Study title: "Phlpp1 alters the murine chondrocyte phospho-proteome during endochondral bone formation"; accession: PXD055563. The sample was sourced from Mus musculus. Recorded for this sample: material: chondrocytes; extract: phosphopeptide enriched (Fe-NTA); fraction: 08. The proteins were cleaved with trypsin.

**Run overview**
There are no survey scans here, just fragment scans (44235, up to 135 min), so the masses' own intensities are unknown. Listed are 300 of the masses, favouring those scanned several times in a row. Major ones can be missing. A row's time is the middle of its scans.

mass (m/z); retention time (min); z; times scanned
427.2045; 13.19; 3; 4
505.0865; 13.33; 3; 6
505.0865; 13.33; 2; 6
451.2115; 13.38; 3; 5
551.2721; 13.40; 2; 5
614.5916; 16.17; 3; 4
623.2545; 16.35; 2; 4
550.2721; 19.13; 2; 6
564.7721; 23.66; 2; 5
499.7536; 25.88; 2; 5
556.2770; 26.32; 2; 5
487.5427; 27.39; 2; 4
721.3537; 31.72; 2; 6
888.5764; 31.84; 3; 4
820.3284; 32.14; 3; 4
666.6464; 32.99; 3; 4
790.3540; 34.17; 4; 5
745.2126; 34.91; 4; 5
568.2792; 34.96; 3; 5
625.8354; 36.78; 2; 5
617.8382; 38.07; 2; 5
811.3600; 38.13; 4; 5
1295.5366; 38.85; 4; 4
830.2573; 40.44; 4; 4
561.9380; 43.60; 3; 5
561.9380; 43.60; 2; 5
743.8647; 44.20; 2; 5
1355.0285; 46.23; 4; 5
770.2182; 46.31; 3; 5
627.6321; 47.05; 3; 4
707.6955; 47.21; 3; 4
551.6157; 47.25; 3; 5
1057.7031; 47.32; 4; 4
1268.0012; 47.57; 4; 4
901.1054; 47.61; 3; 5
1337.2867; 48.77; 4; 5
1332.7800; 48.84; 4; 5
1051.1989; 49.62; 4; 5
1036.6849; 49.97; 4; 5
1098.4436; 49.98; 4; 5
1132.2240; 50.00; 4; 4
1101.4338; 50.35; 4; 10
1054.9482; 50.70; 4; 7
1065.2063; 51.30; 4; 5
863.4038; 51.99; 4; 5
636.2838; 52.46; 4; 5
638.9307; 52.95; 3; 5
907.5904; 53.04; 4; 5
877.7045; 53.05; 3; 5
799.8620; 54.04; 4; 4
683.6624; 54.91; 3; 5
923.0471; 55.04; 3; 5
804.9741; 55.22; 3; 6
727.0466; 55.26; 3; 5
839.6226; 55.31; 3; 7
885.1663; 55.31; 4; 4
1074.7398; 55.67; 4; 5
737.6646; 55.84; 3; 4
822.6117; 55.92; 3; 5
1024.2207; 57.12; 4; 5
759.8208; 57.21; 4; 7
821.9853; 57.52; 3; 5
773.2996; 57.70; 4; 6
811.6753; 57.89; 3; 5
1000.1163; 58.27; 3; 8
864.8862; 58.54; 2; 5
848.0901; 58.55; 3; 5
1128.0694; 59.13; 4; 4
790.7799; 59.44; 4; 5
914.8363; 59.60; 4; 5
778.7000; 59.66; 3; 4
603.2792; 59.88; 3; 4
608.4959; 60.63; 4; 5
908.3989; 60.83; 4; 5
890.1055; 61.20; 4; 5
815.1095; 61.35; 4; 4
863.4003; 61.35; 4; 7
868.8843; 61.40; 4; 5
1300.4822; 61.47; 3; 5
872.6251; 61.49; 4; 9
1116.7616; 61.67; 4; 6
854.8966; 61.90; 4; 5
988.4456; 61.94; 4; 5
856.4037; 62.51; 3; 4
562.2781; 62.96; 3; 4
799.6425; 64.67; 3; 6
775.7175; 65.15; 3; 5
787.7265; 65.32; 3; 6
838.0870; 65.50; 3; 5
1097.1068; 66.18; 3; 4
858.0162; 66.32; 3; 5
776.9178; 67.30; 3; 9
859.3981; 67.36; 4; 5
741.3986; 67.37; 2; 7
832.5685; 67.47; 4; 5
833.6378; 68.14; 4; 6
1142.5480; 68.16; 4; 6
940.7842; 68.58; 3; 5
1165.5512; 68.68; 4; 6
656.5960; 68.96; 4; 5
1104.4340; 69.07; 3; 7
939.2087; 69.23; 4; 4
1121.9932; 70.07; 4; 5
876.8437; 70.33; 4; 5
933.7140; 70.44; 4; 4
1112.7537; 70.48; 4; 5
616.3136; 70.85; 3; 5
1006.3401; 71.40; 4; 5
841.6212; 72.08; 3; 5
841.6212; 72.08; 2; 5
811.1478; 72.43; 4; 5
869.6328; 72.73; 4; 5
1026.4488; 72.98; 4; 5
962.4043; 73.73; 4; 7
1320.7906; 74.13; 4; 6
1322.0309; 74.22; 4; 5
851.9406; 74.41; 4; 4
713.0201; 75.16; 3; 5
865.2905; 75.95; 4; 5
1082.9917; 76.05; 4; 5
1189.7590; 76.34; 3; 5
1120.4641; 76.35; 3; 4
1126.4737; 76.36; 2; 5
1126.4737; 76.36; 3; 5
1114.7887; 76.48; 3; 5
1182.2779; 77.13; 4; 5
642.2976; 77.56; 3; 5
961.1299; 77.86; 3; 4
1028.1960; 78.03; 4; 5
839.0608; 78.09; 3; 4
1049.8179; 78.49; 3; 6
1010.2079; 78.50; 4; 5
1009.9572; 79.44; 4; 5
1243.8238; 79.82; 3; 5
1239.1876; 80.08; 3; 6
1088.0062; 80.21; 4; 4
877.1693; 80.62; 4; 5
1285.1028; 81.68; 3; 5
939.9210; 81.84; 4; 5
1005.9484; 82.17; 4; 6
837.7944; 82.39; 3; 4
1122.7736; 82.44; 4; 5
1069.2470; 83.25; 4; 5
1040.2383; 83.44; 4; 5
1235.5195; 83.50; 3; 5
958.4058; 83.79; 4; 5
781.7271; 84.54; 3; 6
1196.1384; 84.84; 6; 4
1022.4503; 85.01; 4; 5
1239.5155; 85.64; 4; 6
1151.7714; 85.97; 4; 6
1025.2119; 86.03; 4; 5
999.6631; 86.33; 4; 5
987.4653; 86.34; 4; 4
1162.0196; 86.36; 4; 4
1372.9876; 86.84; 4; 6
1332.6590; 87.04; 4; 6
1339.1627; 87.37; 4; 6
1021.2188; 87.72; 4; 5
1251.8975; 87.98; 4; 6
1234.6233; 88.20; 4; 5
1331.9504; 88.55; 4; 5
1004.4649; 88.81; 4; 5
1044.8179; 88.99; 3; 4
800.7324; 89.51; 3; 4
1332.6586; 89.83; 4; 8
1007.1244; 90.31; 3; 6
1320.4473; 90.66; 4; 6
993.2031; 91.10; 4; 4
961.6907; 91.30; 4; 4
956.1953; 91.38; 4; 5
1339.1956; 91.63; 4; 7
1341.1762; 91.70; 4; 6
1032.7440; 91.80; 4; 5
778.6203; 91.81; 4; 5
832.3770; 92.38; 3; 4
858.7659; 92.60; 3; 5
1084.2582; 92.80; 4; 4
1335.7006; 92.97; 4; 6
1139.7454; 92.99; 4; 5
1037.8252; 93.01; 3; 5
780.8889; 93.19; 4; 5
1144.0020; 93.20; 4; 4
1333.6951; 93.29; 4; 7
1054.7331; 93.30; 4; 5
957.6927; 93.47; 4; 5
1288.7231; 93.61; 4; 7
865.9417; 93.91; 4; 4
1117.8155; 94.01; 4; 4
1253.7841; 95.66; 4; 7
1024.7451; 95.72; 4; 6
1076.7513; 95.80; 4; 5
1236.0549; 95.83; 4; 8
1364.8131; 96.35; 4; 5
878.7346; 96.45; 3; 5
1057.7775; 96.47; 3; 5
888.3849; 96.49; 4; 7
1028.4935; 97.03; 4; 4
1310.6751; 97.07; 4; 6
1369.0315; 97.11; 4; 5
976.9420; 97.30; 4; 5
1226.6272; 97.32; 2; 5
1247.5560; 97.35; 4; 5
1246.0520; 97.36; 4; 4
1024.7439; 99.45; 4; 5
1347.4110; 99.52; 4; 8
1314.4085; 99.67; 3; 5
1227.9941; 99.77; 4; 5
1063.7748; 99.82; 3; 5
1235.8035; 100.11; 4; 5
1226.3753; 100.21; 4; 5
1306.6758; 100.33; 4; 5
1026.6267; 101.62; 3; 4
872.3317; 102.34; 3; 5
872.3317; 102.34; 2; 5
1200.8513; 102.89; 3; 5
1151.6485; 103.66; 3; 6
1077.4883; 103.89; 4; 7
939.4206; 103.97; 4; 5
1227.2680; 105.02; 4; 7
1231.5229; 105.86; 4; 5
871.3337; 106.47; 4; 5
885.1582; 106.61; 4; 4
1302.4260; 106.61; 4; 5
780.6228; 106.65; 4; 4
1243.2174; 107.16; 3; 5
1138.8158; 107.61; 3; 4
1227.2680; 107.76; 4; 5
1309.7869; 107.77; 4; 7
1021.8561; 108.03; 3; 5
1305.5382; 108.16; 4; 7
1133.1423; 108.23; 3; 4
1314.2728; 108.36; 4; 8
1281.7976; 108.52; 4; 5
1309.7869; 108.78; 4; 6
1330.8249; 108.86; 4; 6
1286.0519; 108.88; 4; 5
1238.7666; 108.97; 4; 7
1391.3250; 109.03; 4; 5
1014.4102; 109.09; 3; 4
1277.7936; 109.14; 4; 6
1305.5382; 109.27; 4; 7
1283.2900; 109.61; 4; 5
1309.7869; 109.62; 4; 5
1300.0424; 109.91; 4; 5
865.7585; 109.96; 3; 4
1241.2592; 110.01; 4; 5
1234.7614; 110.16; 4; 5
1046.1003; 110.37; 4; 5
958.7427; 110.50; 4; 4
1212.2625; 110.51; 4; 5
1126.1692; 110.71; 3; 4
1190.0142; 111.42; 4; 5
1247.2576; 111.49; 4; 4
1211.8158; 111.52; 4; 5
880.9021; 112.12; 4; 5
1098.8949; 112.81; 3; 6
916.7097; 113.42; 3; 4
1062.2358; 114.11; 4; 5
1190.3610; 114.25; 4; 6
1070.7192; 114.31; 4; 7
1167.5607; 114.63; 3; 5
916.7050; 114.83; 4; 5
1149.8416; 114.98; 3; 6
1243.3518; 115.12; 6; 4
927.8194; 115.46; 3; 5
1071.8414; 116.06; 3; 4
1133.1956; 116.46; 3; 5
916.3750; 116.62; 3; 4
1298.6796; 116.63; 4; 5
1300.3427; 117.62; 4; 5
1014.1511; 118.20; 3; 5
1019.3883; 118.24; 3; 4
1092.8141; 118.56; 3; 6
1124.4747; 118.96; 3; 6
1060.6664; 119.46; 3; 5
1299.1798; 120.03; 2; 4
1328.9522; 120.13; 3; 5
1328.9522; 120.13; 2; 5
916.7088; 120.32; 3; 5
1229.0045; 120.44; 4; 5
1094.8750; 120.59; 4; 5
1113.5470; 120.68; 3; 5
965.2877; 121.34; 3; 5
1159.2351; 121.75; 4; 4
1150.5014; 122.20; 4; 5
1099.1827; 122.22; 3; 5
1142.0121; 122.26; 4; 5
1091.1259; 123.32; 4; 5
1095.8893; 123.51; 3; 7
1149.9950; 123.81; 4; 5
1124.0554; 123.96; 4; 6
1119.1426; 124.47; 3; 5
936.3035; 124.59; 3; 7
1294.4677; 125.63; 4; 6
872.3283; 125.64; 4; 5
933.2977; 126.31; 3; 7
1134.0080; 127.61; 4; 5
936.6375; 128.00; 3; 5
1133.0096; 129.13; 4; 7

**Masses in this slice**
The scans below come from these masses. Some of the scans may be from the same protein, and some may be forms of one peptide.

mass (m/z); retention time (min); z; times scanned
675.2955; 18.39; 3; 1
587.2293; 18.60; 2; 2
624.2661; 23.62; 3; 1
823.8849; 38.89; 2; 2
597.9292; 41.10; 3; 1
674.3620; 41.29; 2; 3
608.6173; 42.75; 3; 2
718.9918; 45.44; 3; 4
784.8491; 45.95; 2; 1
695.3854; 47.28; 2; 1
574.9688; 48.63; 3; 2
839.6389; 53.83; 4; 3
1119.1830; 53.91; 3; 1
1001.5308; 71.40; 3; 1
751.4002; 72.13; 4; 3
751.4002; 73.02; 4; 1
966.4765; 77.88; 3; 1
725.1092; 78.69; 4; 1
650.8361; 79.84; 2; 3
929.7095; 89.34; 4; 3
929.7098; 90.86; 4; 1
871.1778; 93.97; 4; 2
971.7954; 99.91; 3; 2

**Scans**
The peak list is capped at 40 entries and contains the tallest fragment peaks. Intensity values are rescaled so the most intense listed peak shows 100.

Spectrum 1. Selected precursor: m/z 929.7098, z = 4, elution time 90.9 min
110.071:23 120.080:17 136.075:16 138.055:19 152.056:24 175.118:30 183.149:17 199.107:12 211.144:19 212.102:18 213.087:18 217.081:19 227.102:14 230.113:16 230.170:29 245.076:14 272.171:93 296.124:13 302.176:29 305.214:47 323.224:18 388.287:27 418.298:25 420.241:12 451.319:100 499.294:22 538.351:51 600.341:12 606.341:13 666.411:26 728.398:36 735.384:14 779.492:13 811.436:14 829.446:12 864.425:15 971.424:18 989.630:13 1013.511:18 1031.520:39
Sequences that fit: {"[TMTpro]-GHTQTW[Oxidation]PDT[Phospho]SSPEVMQTQVESPLLQSK[TMTpro]": 0.25, "[TMTpro]-GHTQTWPDTSS[Phospho]PEVM[Oxidation]QTQVESPLLQSK[TMTpro]": 0.25, "[TMTpro]-GHTQTWPDTSSPEVM[Oxidation]QTQVES[Phospho]PLLQSK[TMTpro]": 0.25, "[TMTpro]-GHTQTWPDTS[Phospho]SPEVM[Oxidation]QTQVESPLLQSK[TMTpro]": 0.05}
From: Serine/arginine repetitive matrix protein 2 (Srrm2, Q8BTI8)
Peak labels (best match): 110.07 = immonium H | 305.21 = intact tag | 451.32 = y1 | 499.29 = b2 | 538.35 = y2 | 600.34 = b3 | 666.41 = y3 | 728.40 = b4 | 779.49 = y4 | 811.44 = b5-18 | 829.45 = b5 | 989.63 = y6 | 1013.51 = b6-18 | 1031.52 = b6

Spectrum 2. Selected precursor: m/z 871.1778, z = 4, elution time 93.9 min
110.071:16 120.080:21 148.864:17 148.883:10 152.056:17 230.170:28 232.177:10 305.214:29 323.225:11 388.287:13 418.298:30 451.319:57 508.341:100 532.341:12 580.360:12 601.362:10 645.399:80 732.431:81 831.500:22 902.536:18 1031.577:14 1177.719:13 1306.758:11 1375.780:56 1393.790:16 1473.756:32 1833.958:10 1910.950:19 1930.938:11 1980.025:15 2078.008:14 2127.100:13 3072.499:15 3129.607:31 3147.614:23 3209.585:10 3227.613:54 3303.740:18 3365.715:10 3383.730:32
Sequences that fit: {"[TMTpro]-INS[Phospho]SGK[TMTpro]ES[Phospho]PGSSEFFQEAVSHGK[TMTpro]": 0.30, "[TMTpro]-INS[Phospho]SGK[TMTpro]ESPGSS[Phospho]EFFQEAVSHGK[TMTpro]": 0.20, "[TMTpro]-INS[Phospho]SGK[TMTpro]ESPGS[Phospho]SEFFQEAVSHGK[TMTpro]": 0.20, "[TMTpro]-INSS[Phospho]GK[TMTpro]ES[Phospho]PGSSEFFQEAVSHGK[TMTpro]": 0.10}
From: Mesoderm induction early response protein 1 (Mier1, Q5UAK0), if the peptide is right
Peak labels (best match): 110.07 = immonium H | 120.08 = immonium F | 305.21 = intact tag | 418.30 = b1 | 451.32 = y1 | 508.34 = y2 | 532.34 = b2 | 601.36 = b3-98 | 645.40 = y3 | 732.43 = y4 | 831.50 = y5 | 902.54 = y6 | 1031.58 = y7 | 1177.72 = b6-98 | 1306.76 = b7-98 | 1473.76 = b8-98 | 1910.95 = y15 | 1930.94 = b13-98 | 2078.01 = b14-98

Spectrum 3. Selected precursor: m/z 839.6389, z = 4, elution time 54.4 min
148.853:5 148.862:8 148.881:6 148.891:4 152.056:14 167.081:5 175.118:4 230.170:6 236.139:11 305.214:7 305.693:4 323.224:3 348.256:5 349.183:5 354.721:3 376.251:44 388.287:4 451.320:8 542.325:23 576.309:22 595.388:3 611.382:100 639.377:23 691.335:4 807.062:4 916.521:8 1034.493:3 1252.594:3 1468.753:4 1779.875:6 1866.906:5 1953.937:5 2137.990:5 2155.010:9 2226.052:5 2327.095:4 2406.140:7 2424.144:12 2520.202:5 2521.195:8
Sequences that fit: {"[TMTpro]-APS[Phospho]PPPTASNSSNS[Phospho]QSEK[TMTpro]EDGAVSSR": 0.70, "[TMTpro]-APS[Phospho]PPPTASNSS[Phospho]NSQSEK[TMTpro]EDGAVSSR": 0.20, "[TMTpro]-APS[Phospho]PPPTASNS[Phospho]SNSQSEK[TMTpro]EDGAVSSR": 0.05}
From: Mesoderm induction early response protein 1 (Mier1, Q5UAK0)
Peak labels (best match): 175.12 = y1 | 305.21 = intact tag | 348.26 = a1 | 349.18 = y3 | 376.25 = b1 | 542.33 = b3-98 | 576.31 = y6 | 639.38 = b4-98 | 691.34 = y7 | 1034.49 = y17-98^2+ | 1468.75 = y11 | 1779.88 = y14-98 | 1866.91 = y15-98 | 1953.94 = y16-98 | 2155.01 = y18-98 | 2226.05 = y19-98 | 2327.10 = y20-98 | 2424.14 = y21-98 | 2521.20 = y22-98

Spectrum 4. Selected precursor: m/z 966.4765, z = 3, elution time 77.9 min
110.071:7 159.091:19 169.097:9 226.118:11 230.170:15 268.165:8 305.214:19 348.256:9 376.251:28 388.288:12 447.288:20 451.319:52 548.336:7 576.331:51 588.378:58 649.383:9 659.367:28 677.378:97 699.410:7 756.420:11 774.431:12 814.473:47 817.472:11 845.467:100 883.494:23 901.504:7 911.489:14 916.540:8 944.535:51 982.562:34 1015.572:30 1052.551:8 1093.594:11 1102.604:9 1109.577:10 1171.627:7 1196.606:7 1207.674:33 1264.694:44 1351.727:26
Sequences that fit: {"[TMTpro]-AAETPAVASC[Carbamidomethyl]WSGPQVS[Phospho]PEHK[TMTpro]": 0.99}
From: Serine/arginine repetitive matrix protein 2 (Srrm2, Q8BTI8)
Peak labels: 110.07 = immonium H | 159.09 = immonium W | 169.10 = int PA | 226.12 = int PQ | 268.17 = int PAV | 305.21 = intact tag | 348.26 = a1 | 376.25 = b1 | 447.29 = b2 | 451.32 = y1 | 548.34 = a3 | 576.33 = b3 | 588.38 = y2 | 649.38 = a4 | 659.37 = b4-18 | 677.38 = b4 | 699.41 = y3-18 | 756.42 = b5-18 | 774.43 = b5 | 814.47 = y4 | 817.47 = a6 | 845.47 = b6 | 883.49 = y5-98 | 916.54 = a7 | 944.54 = b7 | 982.56 = y6-98 | 1015.57 = b8 | 1102.60 = b9 | 1207.67 = y8-98 | 1264.69 = y9-98 | 1351.73 = y10-98

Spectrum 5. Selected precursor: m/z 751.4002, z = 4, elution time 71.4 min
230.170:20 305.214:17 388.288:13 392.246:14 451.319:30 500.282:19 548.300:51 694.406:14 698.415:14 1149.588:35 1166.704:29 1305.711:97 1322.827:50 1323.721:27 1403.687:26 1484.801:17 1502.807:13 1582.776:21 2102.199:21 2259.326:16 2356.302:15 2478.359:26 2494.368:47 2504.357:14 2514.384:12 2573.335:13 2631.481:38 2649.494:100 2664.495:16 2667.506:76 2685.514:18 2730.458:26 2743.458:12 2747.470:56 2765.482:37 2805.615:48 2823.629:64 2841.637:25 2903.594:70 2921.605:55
Sequences that fit: {"[TMTpro]-SSS[Phospho]PVTELTARS[Phospho]PVK[TMTpro]QDK[TMTpro]": 0.70, "[TMTpro]-SS[Phospho]SPVTELTARS[Phospho]PVK[TMTpro]QDK[TMTpro]": 0.10, "[TMTpro]-SSS[Phospho]PVT[Phospho]ELTARSPVK[TMTpro]QDK[TMTpro]": 0.05}
From: Serine/arginine repetitive matrix protein 2 (Srrm2, Q8BTI8)
Peak labels (best match): 305.21 = intact tag | 392.25 = b1 | 451.32 = y1 | 548.30 = b3-98 | 694.41 = y3 | 1322.83 = y6 | 1582.78 = b12-98 | 2259.33 = y15-98

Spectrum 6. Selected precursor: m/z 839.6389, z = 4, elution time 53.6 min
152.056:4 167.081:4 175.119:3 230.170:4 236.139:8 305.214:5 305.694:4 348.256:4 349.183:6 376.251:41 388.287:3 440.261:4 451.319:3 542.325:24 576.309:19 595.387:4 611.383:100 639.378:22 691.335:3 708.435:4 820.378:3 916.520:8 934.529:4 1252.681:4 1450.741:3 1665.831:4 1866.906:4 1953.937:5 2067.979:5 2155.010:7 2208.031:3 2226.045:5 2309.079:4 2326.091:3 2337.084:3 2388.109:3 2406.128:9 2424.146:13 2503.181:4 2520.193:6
Sequences that fit: {"[TMTpro]-APS[Phospho]PPPTASNSSNSQS[Phospho]EK[TMTpro]EDGAVSSR": 0.65, "[TMTpro]-APS[Phospho]PPPTASNSSNS[Phospho]QSEK[TMTpro]EDGAVSSR": 0.20, "[TMTpro]-APS[Phospho]PPPTASNSS[Phospho]NSQSEK[TMTpro]EDGAVSSR": 0.05}
From: Mesoderm induction early response protein 1 (Mier1, Q5UAK0)
Peak labels (best match): 175.12 = y1 | 305.21 = intact tag | 348.26 = a1 | 349.18 = y3 | 376.25 = b1 | 542.33 = b3-98 | 576.31 = y6 | 639.38 = b4-98 | 691.34 = y7 | 820.38 = y8 | 934.53 = b7-98 | 1252.68 = y9 | 1450.74 = y11-98 | 1665.83 = y13-98 | 1866.91 = y15-98 | 1953.94 = y16-98 | 2067.98 = y17-98 | 2155.01 = y18-98 | 2226.05 = y19-98 | 2424.15 = y21-98

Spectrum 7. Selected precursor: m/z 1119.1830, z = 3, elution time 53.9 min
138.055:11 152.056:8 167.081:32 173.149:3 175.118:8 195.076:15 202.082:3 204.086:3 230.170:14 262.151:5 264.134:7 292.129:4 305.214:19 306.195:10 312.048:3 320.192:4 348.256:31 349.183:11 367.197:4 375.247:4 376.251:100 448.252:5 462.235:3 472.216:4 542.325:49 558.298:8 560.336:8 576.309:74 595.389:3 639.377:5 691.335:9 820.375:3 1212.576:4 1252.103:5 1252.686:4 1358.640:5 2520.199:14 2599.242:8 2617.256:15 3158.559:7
Sequences that fit: {"[TMTpro]-APS[Phospho]PPPTASNSSNSQS[Phospho]EK[TMTpro]EDGAVSSR": 0.15, "[TMTpro]-APS[Phospho]PPPTASNSSNS[Phospho]QSEK[TMTpro]EDGAVSSR": 0.15, "[TMTpro]-APS[Phospho]PPPTASNSS[Phospho]NSQSEK[TMTpro]EDGAVSSR": 0.15, "[TMTpro]-APS[Phospho]PPPTASNS[Phospho]SNSQSEK[TMTpro]EDGAVSSR": 0.15}
From: Mesoderm induction early response protein 1 (Mier1, Q5UAK0), if the peptide is right
Peak labels (best match): 175.12 = y1 | 202.08 = int SN | 262.15 = y2 | 305.21 = intact tag | 348.26 = a1 | 349.18 = y3 | 367.20 = int PPTA | 376.25 = b1 | 448.25 = y4 | 542.33 = b3-98 | 558.30 = y6-18 | 576.31 = y6 | 639.38 = b4-98 | 691.34 = y7 | 820.38 = y8 | 1212.58 = y21-98^2+ | 1252.69 = y9

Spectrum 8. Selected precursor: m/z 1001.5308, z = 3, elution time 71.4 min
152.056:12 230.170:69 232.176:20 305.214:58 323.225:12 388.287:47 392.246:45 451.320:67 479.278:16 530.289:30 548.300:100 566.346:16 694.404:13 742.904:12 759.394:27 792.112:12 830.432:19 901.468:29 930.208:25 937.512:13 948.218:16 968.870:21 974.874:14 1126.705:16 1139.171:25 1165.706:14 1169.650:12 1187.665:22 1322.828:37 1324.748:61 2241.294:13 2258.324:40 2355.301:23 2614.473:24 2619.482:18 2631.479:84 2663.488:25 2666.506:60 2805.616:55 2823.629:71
Sequences that fit: {"[TMTpro]-SSS[Phospho]PVTELTARS[Phospho]PVK[TMTpro]QDK[TMTpro]": 0.75, "[TMTpro]-SSS[Phospho]PVT[Phospho]ELTARSPVK[TMTpro]QDK[TMTpro]": 0.05}
From: Serine/arginine repetitive matrix protein 2 (Srrm2, Q8BTI8), if the peptide is right
Peak labels (best match): 305.21 = intact tag | 392.25 = b1 | 451.32 = y1 | 479.28 = b2 | 548.30 = b3-98 | 566.35 = y2 | 694.40 = y3 | 968.87 = prec-98^3+ | 1126.71 = y4 | 1322.83 = y6

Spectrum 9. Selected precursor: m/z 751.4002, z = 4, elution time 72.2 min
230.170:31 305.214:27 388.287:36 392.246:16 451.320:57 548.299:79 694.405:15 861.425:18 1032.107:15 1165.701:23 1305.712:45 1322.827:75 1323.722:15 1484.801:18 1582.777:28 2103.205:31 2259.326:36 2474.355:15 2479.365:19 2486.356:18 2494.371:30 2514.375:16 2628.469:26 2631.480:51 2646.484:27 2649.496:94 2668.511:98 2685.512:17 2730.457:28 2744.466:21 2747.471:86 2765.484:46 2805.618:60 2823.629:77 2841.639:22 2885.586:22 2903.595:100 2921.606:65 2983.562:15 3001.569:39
Sequences that fit: {"[TMTpro]-SSS[Phospho]PVTELTARS[Phospho]PVK[TMTpro]QDK[TMTpro]": 0.65, "[TMTpro]-SS[Phospho]SPVTELTARS[Phospho]PVK[TMTpro]QDK[TMTpro]": 0.10, "[TMTpro]-SSS[Phospho]PVT[Phospho]ELTARSPVK[TMTpro]QDK[TMTpro]": 0.05}
From: Serine/arginine repetitive matrix protein 2 (Srrm2, Q8BTI8)
Peak labels (best match): 305.21 = intact tag | 392.25 = b1 | 451.32 = y1 | 548.30 = b3-98 | 694.41 = y3 | 1032.11 = y13-98^2+ | 1322.83 = y6 | 1582.78 = b12-98 | 2259.33 = y15-98

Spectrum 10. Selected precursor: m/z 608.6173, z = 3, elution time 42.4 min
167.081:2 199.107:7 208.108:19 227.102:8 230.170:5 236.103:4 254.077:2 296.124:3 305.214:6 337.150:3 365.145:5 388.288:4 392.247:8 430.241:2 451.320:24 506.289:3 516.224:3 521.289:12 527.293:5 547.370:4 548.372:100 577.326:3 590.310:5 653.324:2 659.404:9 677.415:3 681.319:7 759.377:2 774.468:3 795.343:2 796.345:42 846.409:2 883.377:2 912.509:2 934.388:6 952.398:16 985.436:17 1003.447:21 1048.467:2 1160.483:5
Sequences that fit: {"[TMTpro]-SEC[Carbamidomethyl]DSS[Phospho]PEPK[TMTpro]": 0.98}
From: Serine/arginine repetitive matrix protein 2 (Srrm2, Q8BTI8)
Peak labels: 199.11 = int PE-28 | 227.10 = int PE | 305.21 = intact tag | 392.25 = b1 | 451.32 = y1 | 521.29 = b2 | 548.37 = y2 | 653.32 = a3 | 659.40 = y3-18 | 677.42 = y3 | 681.32 = b3 | 774.47 = y4 | 796.35 = b4 | 883.38 = b5 | 952.40 = b6-98

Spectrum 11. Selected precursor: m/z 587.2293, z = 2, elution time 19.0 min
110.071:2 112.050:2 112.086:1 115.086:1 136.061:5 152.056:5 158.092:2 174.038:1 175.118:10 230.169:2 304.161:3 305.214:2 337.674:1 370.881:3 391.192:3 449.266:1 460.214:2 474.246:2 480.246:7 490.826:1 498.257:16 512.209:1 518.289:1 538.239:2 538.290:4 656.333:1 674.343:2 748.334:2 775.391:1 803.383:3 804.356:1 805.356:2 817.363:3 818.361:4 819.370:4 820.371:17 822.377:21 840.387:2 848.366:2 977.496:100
Sequences that fit: {"[TMTpro]-SGS[Phospho]S[Phospho]SER": 0.80, "[TMTpro]-S[Phospho]GSS[Phospho]SER": 0.05}
From: Serine/arginine repetitive matrix protein 2 (Srrm2, Q8BTI8)
Peak labels (best match): 112.09 = immonium R-17 | 158.09 = y1-17 | 175.12 = y1 | 304.16 = y2 | 305.21 = intact tag | 391.19 = y3 | 449.27 = b2 | 460.21 = y4-98 | 518.29 = b3-98 | 538.24 = prec-98^2+

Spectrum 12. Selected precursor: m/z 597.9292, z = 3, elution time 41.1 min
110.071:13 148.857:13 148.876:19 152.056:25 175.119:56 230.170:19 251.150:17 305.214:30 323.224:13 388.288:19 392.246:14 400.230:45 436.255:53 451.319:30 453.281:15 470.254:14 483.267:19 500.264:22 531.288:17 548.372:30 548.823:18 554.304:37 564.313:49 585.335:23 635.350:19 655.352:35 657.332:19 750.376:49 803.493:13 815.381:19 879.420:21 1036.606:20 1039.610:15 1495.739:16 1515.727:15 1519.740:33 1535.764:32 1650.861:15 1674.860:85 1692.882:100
Sequences that fit: {"[TMTpro]-MQADEC[Carbamidomethyl]TAT[Phospho]PQR": 0.99}
From: Serine/arginine repetitive matrix protein 2 (Srrm2, Q8BTI8)
Peak labels: 175.12 = y1 | 305.21 = intact tag | 400.23 = y3 | 436.26 = b1 | 483.27 = y4-98 | 554.30 = y5-98 | 564.31 = b2 | 635.35 = b3 | 655.35 = y6-98 | 750.38 = b4 | 815.38 = y7-98 | 879.42 = b5

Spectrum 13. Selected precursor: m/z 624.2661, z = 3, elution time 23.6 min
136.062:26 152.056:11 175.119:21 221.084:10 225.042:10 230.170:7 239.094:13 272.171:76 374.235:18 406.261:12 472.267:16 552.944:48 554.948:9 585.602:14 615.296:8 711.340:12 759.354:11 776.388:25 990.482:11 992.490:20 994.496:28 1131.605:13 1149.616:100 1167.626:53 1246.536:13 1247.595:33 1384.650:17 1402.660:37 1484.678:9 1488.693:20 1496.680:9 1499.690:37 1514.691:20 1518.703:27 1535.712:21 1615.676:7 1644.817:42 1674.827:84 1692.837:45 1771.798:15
Sequences that fit: {"[TMTpro]-TPSRQS[Phospho]C[Carbamidomethyl]SGSS[Phospho]PR": 0.20, "[TMTpro]-TPS[Phospho]RQSC[Carbamidomethyl]SGSS[Phospho]PR": 0.15}
From: Serine/arginine repetitive matrix protein 2 (Srrm2, Q8BTI8), if the peptide is right
Peak labels (best match): 175.12 = y1 | 272.17 = y2 | 406.26 = b1 | 472.27 = b6-98^2+ | 1247.60 = b9-98

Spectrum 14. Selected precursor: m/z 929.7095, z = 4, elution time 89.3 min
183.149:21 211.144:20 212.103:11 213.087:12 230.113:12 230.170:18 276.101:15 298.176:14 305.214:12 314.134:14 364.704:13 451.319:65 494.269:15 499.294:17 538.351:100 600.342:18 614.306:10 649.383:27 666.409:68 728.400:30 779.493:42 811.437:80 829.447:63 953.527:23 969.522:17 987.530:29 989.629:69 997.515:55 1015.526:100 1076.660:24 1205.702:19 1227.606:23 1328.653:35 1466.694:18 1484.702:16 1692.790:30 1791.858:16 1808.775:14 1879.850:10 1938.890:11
Sequences that fit: {"[TMTpro]-GHTQTWPDTSS[Phospho]PEVM[Oxidation]QTQVESPLLQSK[TMTpro]": 0.75, "[TMTpro]-GHTQTWPDTS[Phospho]SPEVM[Oxidation]QTQVESPLLQSK[TMTpro]": 0.20}
From: Serine/arginine repetitive matrix protein 2 (Srrm2, Q8BTI8)
Peak labels (best match): 183.15 = int PL-28 | 211.14 = int PL | 212.10 = int TQ-18 | 213.09 = int PD | 230.11 = int TQ | 276.10 = int M[Oxidation]Q | 298.18 = int SPL | 305.21 = intact tag | 314.13 = int PDT | 364.70 = b4^2+ | 451.32 = y1 | 499.29 = b2 | 538.35 = y2 | 600.34 = b3 | 614.31 = b8^2+ | 649.38 = y3-17 | 666.41 = y3 | 728.40 = b4 | 779.49 = y4 | 811.44 = b5-18 | 829.45 = b5 | 987.53 = a6 | 989.63 = y6 | 997.52 = b6-18 | 1015.53 = b6 | 1076.66 = y7 | 1205.70 = y8 | 1227.61 = b8 | 1328.65 = b9 | 1484.70 = b11-98 | 1808.78 = b13

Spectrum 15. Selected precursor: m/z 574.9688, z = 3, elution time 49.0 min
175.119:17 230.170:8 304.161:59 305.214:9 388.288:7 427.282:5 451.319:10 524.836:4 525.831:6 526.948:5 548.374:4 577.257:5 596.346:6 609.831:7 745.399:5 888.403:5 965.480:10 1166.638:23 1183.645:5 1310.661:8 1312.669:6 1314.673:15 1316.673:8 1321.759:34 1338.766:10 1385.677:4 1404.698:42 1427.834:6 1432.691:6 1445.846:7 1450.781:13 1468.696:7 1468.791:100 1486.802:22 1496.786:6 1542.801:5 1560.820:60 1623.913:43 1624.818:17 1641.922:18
Sequences that fit: {"[TMTpro]-K[TMTpro]LS[Phospho]EASDER": 0.98}
From: Protein FAM91A1 (Fam91a1, Q3UVG3)
Peak labels: 175.12 = y1 | 304.16 = y2 | 305.21 = intact tag | 524.84 = b4-98^2+ | 577.26 = y5 | 888.40 = y8-98 | 1321.76 = b7-98 | 1450.78 = b8-98

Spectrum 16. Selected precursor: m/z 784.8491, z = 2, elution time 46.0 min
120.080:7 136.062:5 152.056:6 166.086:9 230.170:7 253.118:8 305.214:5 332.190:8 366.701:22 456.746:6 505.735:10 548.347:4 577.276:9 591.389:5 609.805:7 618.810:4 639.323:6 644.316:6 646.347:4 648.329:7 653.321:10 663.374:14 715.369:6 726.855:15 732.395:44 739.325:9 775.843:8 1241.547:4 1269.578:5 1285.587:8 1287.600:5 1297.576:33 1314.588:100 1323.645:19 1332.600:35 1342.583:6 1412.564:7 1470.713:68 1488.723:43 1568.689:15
Sequences that fit: {"[TMTpro]-SRDS[Phospho]PTGSSGSF": 0.80}
From: Serine/arginine repetitive matrix protein 2 (Srrm2, Q8BTI8), if the peptide is right
Peak labels: 120.08 = immonium F | 166.09 = y1 | 253.12 = y2 | 305.21 = intact tag | 505.74 = b6-18^2+ | 548.35 = b2 | 609.81 = b10-98^2+ | 646.35 = b3-17 | 653.32 = b11-98^2+ | 663.37 = b3 | 732.40 = b4-98 | 739.33 = y8 | 775.84 = prec-18^2+ | 1241.55 = b9-18 | 1568.69 = prec

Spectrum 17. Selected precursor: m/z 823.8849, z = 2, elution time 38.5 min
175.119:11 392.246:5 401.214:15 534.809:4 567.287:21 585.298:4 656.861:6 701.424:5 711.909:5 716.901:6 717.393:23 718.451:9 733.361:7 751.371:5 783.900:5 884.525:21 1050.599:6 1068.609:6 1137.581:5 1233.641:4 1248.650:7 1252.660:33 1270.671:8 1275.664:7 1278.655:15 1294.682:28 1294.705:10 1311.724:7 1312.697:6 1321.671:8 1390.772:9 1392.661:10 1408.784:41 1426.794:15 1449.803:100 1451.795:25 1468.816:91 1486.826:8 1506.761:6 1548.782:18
Sequences that fit: {"[TMTpro]-SAVRPS[Phospho]PS[Phospho]PER": 0.90}
From: Serine/arginine repetitive matrix protein 2 (Srrm2, Q8BTI8)
Peak labels: 175.12 = y1 | 392.25 = b1 | 401.21 = y3 | 567.29 = y5-98 | 701.42 = b4-17 | 718.45 = b4 | 884.53 = b6-98

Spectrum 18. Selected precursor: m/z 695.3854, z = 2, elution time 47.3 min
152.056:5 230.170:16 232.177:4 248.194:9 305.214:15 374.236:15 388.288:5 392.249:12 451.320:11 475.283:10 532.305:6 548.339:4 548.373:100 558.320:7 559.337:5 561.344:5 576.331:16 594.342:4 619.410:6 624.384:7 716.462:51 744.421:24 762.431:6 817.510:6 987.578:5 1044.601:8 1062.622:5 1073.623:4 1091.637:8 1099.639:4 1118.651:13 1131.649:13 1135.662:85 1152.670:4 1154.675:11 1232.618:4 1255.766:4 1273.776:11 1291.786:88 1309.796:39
Sequences that fit: {"[TMTpro]-ST[Phospho]TPAPK[TMTpro]": 0.55, "[TMTpro]-S[Phospho]TTPAPK[TMTpro]": 0.40}
From: Serine/arginine repetitive matrix protein 2 (Srrm2, Q8BTI8)
Peak labels (best match): 305.21 = intact tag | 392.25 = b1 | 451.32 = y1 | 475.28 = b2-98 | 548.37 = y2 | 576.33 = b3-98 | 619.41 = y3 | 716.46 = y4 | 744.42 = b5-98 | 817.51 = y5

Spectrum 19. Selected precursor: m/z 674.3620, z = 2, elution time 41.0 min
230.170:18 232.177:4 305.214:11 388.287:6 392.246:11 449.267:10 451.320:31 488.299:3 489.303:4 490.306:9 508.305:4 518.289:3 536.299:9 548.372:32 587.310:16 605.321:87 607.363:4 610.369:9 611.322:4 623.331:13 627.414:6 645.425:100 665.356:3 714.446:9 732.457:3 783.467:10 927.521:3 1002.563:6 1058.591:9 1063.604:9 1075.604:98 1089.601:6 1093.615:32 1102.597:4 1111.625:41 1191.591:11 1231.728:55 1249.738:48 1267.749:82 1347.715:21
Sequences that fit: {"[TMTpro]-SGSS[Phospho]PPK[TMTpro]": 0.95}
From: Serine/arginine repetitive matrix protein 2 (Srrm2, Q8BTI8)
Peak labels: 305.21 = intact tag | 392.25 = b1 | 449.27 = b2 | 451.32 = y1 | 508.31 = a3 | 518.29 = b3-18 | 536.30 = b3 | 548.37 = y2 | 605.32 = b4-98 | 627.41 = y3-18 | 645.43 = y3 | 665.36 = prec-18^2+ | 714.45 = y4-98 | 1347.72 = prec

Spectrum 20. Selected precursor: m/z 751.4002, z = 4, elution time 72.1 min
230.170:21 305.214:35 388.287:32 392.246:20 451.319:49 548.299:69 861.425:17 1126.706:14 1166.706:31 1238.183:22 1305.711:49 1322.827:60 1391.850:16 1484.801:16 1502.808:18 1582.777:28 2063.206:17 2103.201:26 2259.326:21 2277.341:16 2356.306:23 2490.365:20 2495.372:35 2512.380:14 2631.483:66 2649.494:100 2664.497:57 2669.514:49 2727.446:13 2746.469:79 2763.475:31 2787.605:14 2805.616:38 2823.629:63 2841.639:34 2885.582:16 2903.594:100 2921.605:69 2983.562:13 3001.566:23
Sequences that fit: {"[TMTpro]-SSS[Phospho]PVTELTARS[Phospho]PVK[TMTpro]QDK[TMTpro]": 0.75, "[TMTpro]-SS[Phospho]SPVTELTARS[Phospho]PVK[TMTpro]QDK[TMTpro]": 0.10}
From: Serine/arginine repetitive matrix protein 2 (Srrm2, Q8BTI8)
Peak labels (best match): 305.21 = intact tag | 392.25 = b1 | 451.32 = y1 | 548.30 = b3-98 | 1126.71 = y4 | 1322.83 = y6 | 1391.85 = y7-98 | 1582.78 = b12-98 | 2063.21 = y13-98 | 2259.33 = y15-98

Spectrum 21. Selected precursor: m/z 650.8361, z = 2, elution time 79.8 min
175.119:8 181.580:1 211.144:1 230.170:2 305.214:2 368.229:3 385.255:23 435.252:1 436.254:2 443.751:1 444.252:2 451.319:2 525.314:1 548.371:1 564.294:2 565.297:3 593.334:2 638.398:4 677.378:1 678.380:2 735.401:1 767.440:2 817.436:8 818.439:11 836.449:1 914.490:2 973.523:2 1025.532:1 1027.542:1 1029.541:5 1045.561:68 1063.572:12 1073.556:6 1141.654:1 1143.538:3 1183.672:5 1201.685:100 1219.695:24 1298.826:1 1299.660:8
Sequences that fit: {"[TMTpro]-MELGT[Phospho]PLR": 0.99}
From: Serine/arginine repetitive matrix protein 2 (Srrm2, Q8BTI8)
Peak labels: 175.12 = y1 | 305.21 = intact tag | 368.23 = y3-17 | 385.26 = y3 | 436.25 = b1 | 525.31 = y5-98 | 565.30 = b2 | 638.40 = y6-98 | 678.38 = b3 | 735.40 = b4 | 767.44 = y7-98 | 818.44 = b5-98

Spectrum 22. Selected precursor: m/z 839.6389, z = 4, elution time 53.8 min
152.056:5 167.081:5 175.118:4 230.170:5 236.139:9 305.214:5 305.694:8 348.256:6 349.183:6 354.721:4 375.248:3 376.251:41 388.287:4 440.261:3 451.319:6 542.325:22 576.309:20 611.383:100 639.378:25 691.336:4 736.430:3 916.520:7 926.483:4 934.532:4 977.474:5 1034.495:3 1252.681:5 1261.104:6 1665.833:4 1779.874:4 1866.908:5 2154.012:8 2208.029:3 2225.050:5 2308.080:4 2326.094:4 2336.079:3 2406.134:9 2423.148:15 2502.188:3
Sequences that fit: {"[TMTpro]-APS[Phospho]PPPTASNSSNS[Phospho]QSEK[TMTpro]EDGAVSSR": 0.55, "[TMTpro]-APS[Phospho]PPPTASNSSNSQS[Phospho]EK[TMTpro]EDGAVSSR": 0.35}
From: Mesoderm induction early response protein 1 (Mier1, Q5UAK0)
Peak labels (best match): 175.12 = y1 | 305.21 = intact tag | 348.26 = a1 | 349.18 = y3 | 376.25 = b1 | 542.33 = b3-98 | 576.31 = y6 | 639.38 = b4-98 | 691.34 = y7 | 736.43 = b5-98 | 934.53 = b7-98 | 977.47 = y16-98^2+ | 1034.50 = y17-98^2+ | 1252.68 = y9 | 1261.10 = y22-98^2+ | 1665.83 = y13-98 | 1779.87 = y14-98 | 1866.91 = y15-98

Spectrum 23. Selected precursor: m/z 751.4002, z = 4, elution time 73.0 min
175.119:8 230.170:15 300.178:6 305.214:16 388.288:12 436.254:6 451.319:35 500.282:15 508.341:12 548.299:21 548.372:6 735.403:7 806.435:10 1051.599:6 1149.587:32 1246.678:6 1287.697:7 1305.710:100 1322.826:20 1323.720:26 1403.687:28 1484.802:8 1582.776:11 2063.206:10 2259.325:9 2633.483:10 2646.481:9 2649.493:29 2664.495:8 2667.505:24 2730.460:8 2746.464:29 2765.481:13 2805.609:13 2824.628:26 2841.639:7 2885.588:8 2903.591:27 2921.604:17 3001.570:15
Sequences that fit: {"[TMTpro]-SSS[Phospho]PVTELTARS[Phospho]PVK[TMTpro]QDK[TMTpro]": 0.35, "[TMTpro]-S[Phospho]SSPVTELTARS[Phospho]PVK[TMTpro]QDK[TMTpro]": 0.10, "[TMTpro]-SS[Phospho]SPVTELTARS[Phospho]PVK[TMTpro]QDK[TMTpro]": 0.05}
From: Serine/arginine repetitive matrix protein 2 (Srrm2, Q8BTI8), if the peptide is right
Peak labels (best match): 305.21 = intact tag | 451.32 = y1 | 548.30 = b3-98 | 1322.83 = y6 | 1582.78 = b12-98 | 2063.21 = y13-98 | 2259.33 = y15-98

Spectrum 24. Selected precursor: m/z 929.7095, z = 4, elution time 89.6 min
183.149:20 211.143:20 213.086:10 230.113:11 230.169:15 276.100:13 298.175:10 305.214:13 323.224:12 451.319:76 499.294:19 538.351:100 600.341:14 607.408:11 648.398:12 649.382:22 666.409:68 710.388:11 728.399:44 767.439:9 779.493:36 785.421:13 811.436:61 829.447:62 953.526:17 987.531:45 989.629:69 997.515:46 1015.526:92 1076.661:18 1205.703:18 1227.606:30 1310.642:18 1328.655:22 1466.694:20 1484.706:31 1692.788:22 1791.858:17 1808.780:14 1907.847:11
Sequences that fit: {"[TMTpro]-GHTQTWPDTSS[Phospho]PEVM[Oxidation]QTQVESPLLQSK[TMTpro]": 0.75, "[TMTpro]-GHTQTWPDTS[Phospho]SPEVM[Oxidation]QTQVESPLLQSK[TMTpro]": 0.20}
From: Serine/arginine repetitive matrix protein 2 (Srrm2, Q8BTI8)
Peak labels (best match): 183.15 = int PL-28 | 211.14 = int PL | 213.09 = int PD | 230.11 = int TQ | 276.10 = int M[Oxidation]Q | 298.18 = int SPL | 305.21 = intact tag | 451.32 = y1 | 499.29 = b2 | 538.35 = y2 | 600.34 = b3 | 648.40 = y3-18 | 649.38 = y3-17 | 666.41 = y3 | 710.39 = b4-18 | 728.40 = b4 | 767.44 = y11^2+ | 779.49 = y4 | 811.44 = b5-18 | 829.45 = b5 | 987.53 = a6 | 989.63 = y6 | 997.52 = b6-18 | 1015.53 = b6 | 1076.66 = y7 | 1205.70 = y8 | 1227.61 = b8 | 1310.64 = b9-18 | 1328.66 = b9 | 1484.71 = b11-98 | 1808.78 = b13 | 1907.85 = b14

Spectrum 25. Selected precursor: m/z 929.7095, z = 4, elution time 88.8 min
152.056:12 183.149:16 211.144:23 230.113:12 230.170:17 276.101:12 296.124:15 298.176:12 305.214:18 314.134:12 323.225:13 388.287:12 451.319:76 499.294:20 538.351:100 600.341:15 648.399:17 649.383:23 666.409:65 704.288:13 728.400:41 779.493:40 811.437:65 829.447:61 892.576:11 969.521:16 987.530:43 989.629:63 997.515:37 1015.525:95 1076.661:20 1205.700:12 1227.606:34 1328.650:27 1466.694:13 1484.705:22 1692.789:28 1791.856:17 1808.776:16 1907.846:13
Sequences that fit: {"[TMTpro]-GHTQTWPDTSS[Phospho]PEVM[Oxidation]QTQVESPLLQSK[TMTpro]": 0.70, "[TMTpro]-GHTQTWPDTS[Phospho]SPEVM[Oxidation]QTQVESPLLQSK[TMTpro]": 0.25}
From: Serine/arginine repetitive matrix protein 2 (Srrm2, Q8BTI8)
Peak labels (best match): 183.15 = int PL-28 | 211.14 = int PL | 230.11 = int TQ | 276.10 = int M[Oxidation]Q | 296.12 = int PDT-18 | 298.18 = int SPL | 305.21 = intact tag | 314.13 = int PDT | 451.32 = y1 | 499.29 = b2 | 538.35 = y2 | 600.34 = b3 | 648.40 = y3-18 | 649.38 = y3-17 | 666.41 = y3 | 728.40 = b4 | 779.49 = y4 | 811.44 = b5-18 | 829.45 = b5 | 892.58 = y5 | 987.53 = a6 | 989.63 = y6 | 997.52 = b6-18 | 1015.53 = b6 | 1076.66 = y7 | 1205.70 = y8 | 1227.61 = b8 | 1328.65 = b9 | 1484.71 = b11-98 | 1808.78 = b13 | 1907.85 = b14

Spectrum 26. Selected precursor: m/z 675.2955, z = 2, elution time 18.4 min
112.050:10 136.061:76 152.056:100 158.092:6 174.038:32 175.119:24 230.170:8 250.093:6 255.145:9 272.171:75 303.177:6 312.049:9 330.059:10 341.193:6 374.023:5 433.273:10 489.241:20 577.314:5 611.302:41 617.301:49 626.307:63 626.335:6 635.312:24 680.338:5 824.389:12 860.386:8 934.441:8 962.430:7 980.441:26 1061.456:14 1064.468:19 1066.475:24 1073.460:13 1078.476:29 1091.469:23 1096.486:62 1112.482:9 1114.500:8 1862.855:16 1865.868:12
Sequences that fit: {"[TMTpro]-QSC[Carbamidomethyl]SGSS[Phospho]PR": 0.98}
From: Serine/arginine repetitive matrix protein 2 (Srrm2, Q8BTI8)
Peak labels: 158.09 = y1-17 | 175.12 = y1 | 255.15 = y2-17 | 272.17 = y2 | 341.19 = y3-98 | 433.27 = b1 | 626.31 = prec-98^2+ | 680.34 = b3 | 824.39 = b5 | 980.44 = b7-98

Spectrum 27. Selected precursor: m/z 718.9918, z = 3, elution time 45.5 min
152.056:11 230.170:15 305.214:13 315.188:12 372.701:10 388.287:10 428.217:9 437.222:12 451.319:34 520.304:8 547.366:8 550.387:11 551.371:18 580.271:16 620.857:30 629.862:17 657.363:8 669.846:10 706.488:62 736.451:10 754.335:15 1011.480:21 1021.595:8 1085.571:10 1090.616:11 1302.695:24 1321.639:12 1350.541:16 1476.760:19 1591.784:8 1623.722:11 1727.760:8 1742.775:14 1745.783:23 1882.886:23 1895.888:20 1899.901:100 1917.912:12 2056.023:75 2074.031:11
Sequences that fit: {"[TMTpro]-QSHSES[Phospho]S[Phospho]PDGEVK[TMTpro]": 0.60, "[TMTpro]-QSHS[Phospho]ESS[Phospho]PDGEVK[TMTpro]": 0.20, "[TMTpro]-QSHS[Phospho]ES[Phospho]SPDGEVK[TMTpro]": 0.05}
From: Serine/arginine repetitive matrix protein 2 (Srrm2, Q8BTI8)
Peak labels (best match): 305.21 = intact tag | 372.70 = b4^2+ | 428.22 = b5-18^2+ | 437.22 = b5^2+ | 451.32 = y1 | 520.30 = b2 | 550.39 = y2 | 657.36 = b3 | 736.45 = y4

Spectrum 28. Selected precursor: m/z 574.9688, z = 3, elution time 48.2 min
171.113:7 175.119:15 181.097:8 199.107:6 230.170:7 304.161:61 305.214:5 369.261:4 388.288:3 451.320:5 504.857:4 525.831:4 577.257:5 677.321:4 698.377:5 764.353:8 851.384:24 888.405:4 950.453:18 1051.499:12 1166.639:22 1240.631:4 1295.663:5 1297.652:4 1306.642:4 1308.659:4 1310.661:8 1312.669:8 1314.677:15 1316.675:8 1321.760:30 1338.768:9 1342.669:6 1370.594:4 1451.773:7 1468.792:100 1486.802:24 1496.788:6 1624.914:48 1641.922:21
The same precursor as scan 15. Shared peaks include that scan's y1, y2 and y5.
Sequences that fit: {"[TMTpro]-K[TMTpro]LS[Phospho]EASDER": 0.90, "[TMTpro]-K[TMTpro]LSEAS[Phospho]DER": 0.10}
From: Protein FAM91A1 (Fam91a1, Q3UVG3)
Peak labels (best match): 175.12 = y1 | 304.16 = y2 | 305.21 = intact tag | 369.26 = b1^2+ | 577.26 = y5 | 888.41 = y8-98 | 1321.76 = b7-98

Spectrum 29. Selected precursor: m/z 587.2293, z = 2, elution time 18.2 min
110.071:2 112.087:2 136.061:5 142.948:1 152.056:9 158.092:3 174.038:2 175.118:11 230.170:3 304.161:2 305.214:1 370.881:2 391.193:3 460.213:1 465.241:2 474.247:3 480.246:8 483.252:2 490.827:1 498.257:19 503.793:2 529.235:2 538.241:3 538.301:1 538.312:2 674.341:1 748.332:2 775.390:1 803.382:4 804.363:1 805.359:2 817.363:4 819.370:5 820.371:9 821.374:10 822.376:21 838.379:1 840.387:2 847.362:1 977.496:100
Sequences that fit: {"[TMTpro]-S[Phospho]GSS[Phospho]SER": 0.65, "[TMTpro]-S[Phospho]GS[Phospho]SSER": 0.15, "[TMTpro]-SGS[Phospho]S[Phospho]SER": 0.05}
From: Serine/arginine repetitive matrix protein 2 (Srrm2, Q8BTI8)
Peak labels (best match): 112.09 = immonium R-17 | 158.09 = y1-17 | 175.12 = y1 | 304.16 = y2 | 305.21 = intact tag | 391.19 = y3 | 460.21 = y4-98 | 529.24 = b2 | 538.24 = prec-98^2+

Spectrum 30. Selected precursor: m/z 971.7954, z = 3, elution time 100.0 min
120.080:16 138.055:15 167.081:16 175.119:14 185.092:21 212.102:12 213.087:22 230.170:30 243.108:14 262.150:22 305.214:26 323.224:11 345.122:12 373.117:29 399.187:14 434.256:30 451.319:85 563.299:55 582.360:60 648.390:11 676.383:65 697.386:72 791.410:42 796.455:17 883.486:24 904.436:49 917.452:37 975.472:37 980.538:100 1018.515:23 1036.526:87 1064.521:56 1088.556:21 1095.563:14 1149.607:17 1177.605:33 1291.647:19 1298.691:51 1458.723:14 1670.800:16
Sequences that fit: {"[TMTpro]-EELN[Deamidated]GS[Phospho]FLNQTEADPSVDMK[TMTpro]": 0.90}
From: Serine/arginine repetitive matrix protein 2 (Srrm2, Q8BTI8)
Peak labels: 120.08 = immonium F | 167.08 = int PS-18 | 185.09 = int PS | 213.09 = int DP | 243.11 = int NQ | 305.21 = intact tag | 399.19 = int DPSV | 434.26 = b1 | 451.32 = y1 | 563.30 = b2 | 582.36 = y2 | 648.39 = a3 | 676.38 = b3 | 697.39 = y3 | 791.41 = b4 | 796.46 = y4 | 883.49 = y5 | 917.45 = b6-98 | 980.54 = y6 | 1064.52 = b7-98 | 1095.56 = y7 | 1177.61 = b8-98 | 1291.65 = b9-98

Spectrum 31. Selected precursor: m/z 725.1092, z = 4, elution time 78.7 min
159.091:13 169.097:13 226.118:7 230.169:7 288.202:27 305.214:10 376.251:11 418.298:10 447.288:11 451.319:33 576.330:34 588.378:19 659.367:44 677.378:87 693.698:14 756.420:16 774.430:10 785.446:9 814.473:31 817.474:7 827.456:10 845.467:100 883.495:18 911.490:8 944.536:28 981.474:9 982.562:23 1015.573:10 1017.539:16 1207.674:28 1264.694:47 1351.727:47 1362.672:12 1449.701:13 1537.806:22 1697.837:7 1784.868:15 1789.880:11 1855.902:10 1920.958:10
The same neutral mass as scan 4, in a different charge state. The peaks in common include that scan's b4, b5, b6, b7, b8, y1, y2 and y4.
Sequences that fit: {"[TMTpro]-AAETPAVASC[Carbamidomethyl]WSGPQVS[Phospho]PEHK[TMTpro]": 0.99}
From: Serine/arginine repetitive matrix protein 2 (Srrm2, Q8BTI8)
Peak labels: 159.09 = immonium W | 169.10 = int PA | 226.12 = int PQ | 305.21 = intact tag | 376.25 = b1 | 447.29 = b2 | 451.32 = y1 | 576.33 = b3 | 588.38 = y2 | 659.37 = b4-18 | 677.38 = b4 | 756.42 = b5-18 | 774.43 = b5 | 814.47 = y4 | 817.47 = a6 | 827.46 = b6-18 | 845.47 = b6 | 883.50 = y5-98 | 944.54 = b7 | 981.47 = y5 | 982.56 = y6-98 | 1015.57 = b8 | 1207.67 = y8-98 | 1264.69 = y9-98 | 1351.73 = y10-98 | 1362.67 = y9 | 1449.70 = y10 | 1537.81 = y11-98 | 1697.84 = y12-98 | 1784.87 = y13-98 | 1855.90 = y14-98

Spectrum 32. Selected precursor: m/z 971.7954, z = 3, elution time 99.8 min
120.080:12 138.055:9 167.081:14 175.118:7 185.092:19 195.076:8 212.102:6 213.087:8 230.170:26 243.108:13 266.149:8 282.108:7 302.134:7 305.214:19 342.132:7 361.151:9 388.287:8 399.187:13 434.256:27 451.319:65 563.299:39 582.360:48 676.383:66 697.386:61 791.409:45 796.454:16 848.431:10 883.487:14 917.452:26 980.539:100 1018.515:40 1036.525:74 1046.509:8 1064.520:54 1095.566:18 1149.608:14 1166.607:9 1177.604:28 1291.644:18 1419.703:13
Same precursor as scan 30 and at about the same time. Recurring here: scan 30's b4, y1, y2, y3, y4, y5, y6 and y7.
Sequences that fit: {"[TMTpro]-EELN[Deamidated]GS[Phospho]FLNQTEADPSVDMK[TMTpro]": 0.90}
From: Serine/arginine repetitive matrix protein 2 (Srrm2, Q8BTI8)
Peak labels: 120.08 = immonium F | 167.08 = int PS-18 | 185.09 = int PS | 213.09 = int DP | 243.11 = int NQ | 302.13 = int TEA | 305.21 = intact tag | 399.19 = int DPSV | 434.26 = b1 | 451.32 = y1 | 563.30 = b2 | 582.36 = y2 | 676.38 = b3 | 697.39 = y3 | 791.41 = b4 | 796.45 = y4 | 848.43 = b5 | 883.49 = y5 | 917.45 = b6-98 | 980.54 = y6 | 1064.52 = b7-98 | 1095.57 = y7 | 1166.61 = y8 | 1177.60 = b8-98 | 1291.64 = b9-98 | 1419.70 = b10-98

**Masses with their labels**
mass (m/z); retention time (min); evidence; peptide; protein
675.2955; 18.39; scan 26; [TMTpro]-QSC[Carbamidomethyl]SGSS[Phospho]PR; Srrm2
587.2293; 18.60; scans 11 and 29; [TMTpro]-SGS[Phospho]S[Phospho]SER (site uncertain); Srrm2
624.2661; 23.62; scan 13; [TMTpro]-TPSRQS[Phospho]C[Carbamidomethyl]SGSS[Phospho]PR (only a guess); Srrm2, if the peptide is right
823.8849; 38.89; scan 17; [TMTpro]-SAVRPS[Phospho]PS[Phospho]PER; Srrm2
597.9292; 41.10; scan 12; [TMTpro]-MQADEC[Carbamidomethyl]TAT[Phospho]PQR; Srrm2
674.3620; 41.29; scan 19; [TMTpro]-SGSS[Phospho]PPK[TMTpro]; Srrm2
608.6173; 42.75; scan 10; [TMTpro]-SEC[Carbamidomethyl]DSS[Phospho]PEPK[TMTpro]; Srrm2
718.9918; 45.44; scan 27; [TMTpro]-QSHSES[Phospho]S[Phospho]PDGEVK[TMTpro] (site uncertain); Srrm2
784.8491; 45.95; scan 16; [TMTpro]-SRDS[Phospho]PTGSSGSF (uncertain); Srrm2, if the peptide is right
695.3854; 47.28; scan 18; [TMTpro]-ST[Phospho]TPAPK[TMTpro] (site uncertain); Srrm2
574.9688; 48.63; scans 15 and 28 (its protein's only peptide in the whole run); [TMTpro]-K[TMTpro]LS[Phospho]EASDER; Fam91a1 (rests on one peptide)
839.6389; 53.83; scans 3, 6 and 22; [TMTpro]-APS[Phospho]PPPTASNSSNS[Phospho]QSEK[TMTpro]EDGAVSSR (site uncertain); Mier1
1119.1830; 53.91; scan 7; [TMTpro]-APS[Phospho]PPPTASNSSNSQS[Phospho]EK[TMTpro]EDGAVSSR (only a guess); Mier1, if the peptide is right
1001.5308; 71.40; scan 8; [TMTpro]-SSS[Phospho]PVTELTARS[Phospho]PVK[TMTpro]QDK[TMTpro] (uncertain); Srrm2, if the peptide is right
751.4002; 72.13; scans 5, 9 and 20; [TMTpro]-SSS[Phospho]PVTELTARS[Phospho]PVK[TMTpro]QDK[TMTpro] (site uncertain); Srrm2
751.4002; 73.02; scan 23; [TMTpro]-SSS[Phospho]PVTELTARS[Phospho]PVK[TMTpro]QDK[TMTpro] (only a guess); Srrm2, if the peptide is right
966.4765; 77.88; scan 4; [TMTpro]-AAETPAVASC[Carbamidomethyl]WSGPQVS[Phospho]PEHK[TMTpro]; Srrm2
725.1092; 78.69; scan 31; [TMTpro]-AAETPAVASC[Carbamidomethyl]WSGPQVS[Phospho]PEHK[TMTpro]; Srrm2
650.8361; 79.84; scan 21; [TMTpro]-MELGT[Phospho]PLR; Srrm2
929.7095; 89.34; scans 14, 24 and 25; [TMTpro]-GHTQTWPDTSS[Phospho]PEVM[Oxidation]QTQVESPLLQSK[TMTpro] (site uncertain); Srrm2
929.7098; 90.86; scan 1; [TMTpro]-GHTQTW[Oxidation]PDT[Phospho]SSPEVMQTQVESPLLQSK[TMTpro] (site uncertain); Srrm2
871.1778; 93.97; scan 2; [TMTpro]-INS[Phospho]SGK[TMTpro]ES[Phospho]PGSSEFFQEAVSHGK[TMTpro] (only a guess); Mier1, if the peptide is right
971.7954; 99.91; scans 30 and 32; [TMTpro]-EELN[Deamidated]GS[Phospho]FLNQTEADPSVDMK[TMTpro]; Srrm2

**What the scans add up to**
- Scans 1, 4, 5, 9, 10, 11, 12, 14, 17, 18, 19, 20, 21, 24, 25, 26, 27, 29, 30, 31 and 32: 13 peptides of Serine/arginine repetitive matrix protein 2 (Srrm2, Q8BTI8). These scans cover residues 250-256, 344-354, 722-728, 794-800, 833-857, 864-872, 951-958, 1028-1054, 1066-1083, 1253-1273, 1310-1329 and 1434-1443 of its 2703 residues. Scans 8, 13, 16 and 23 may belong here too.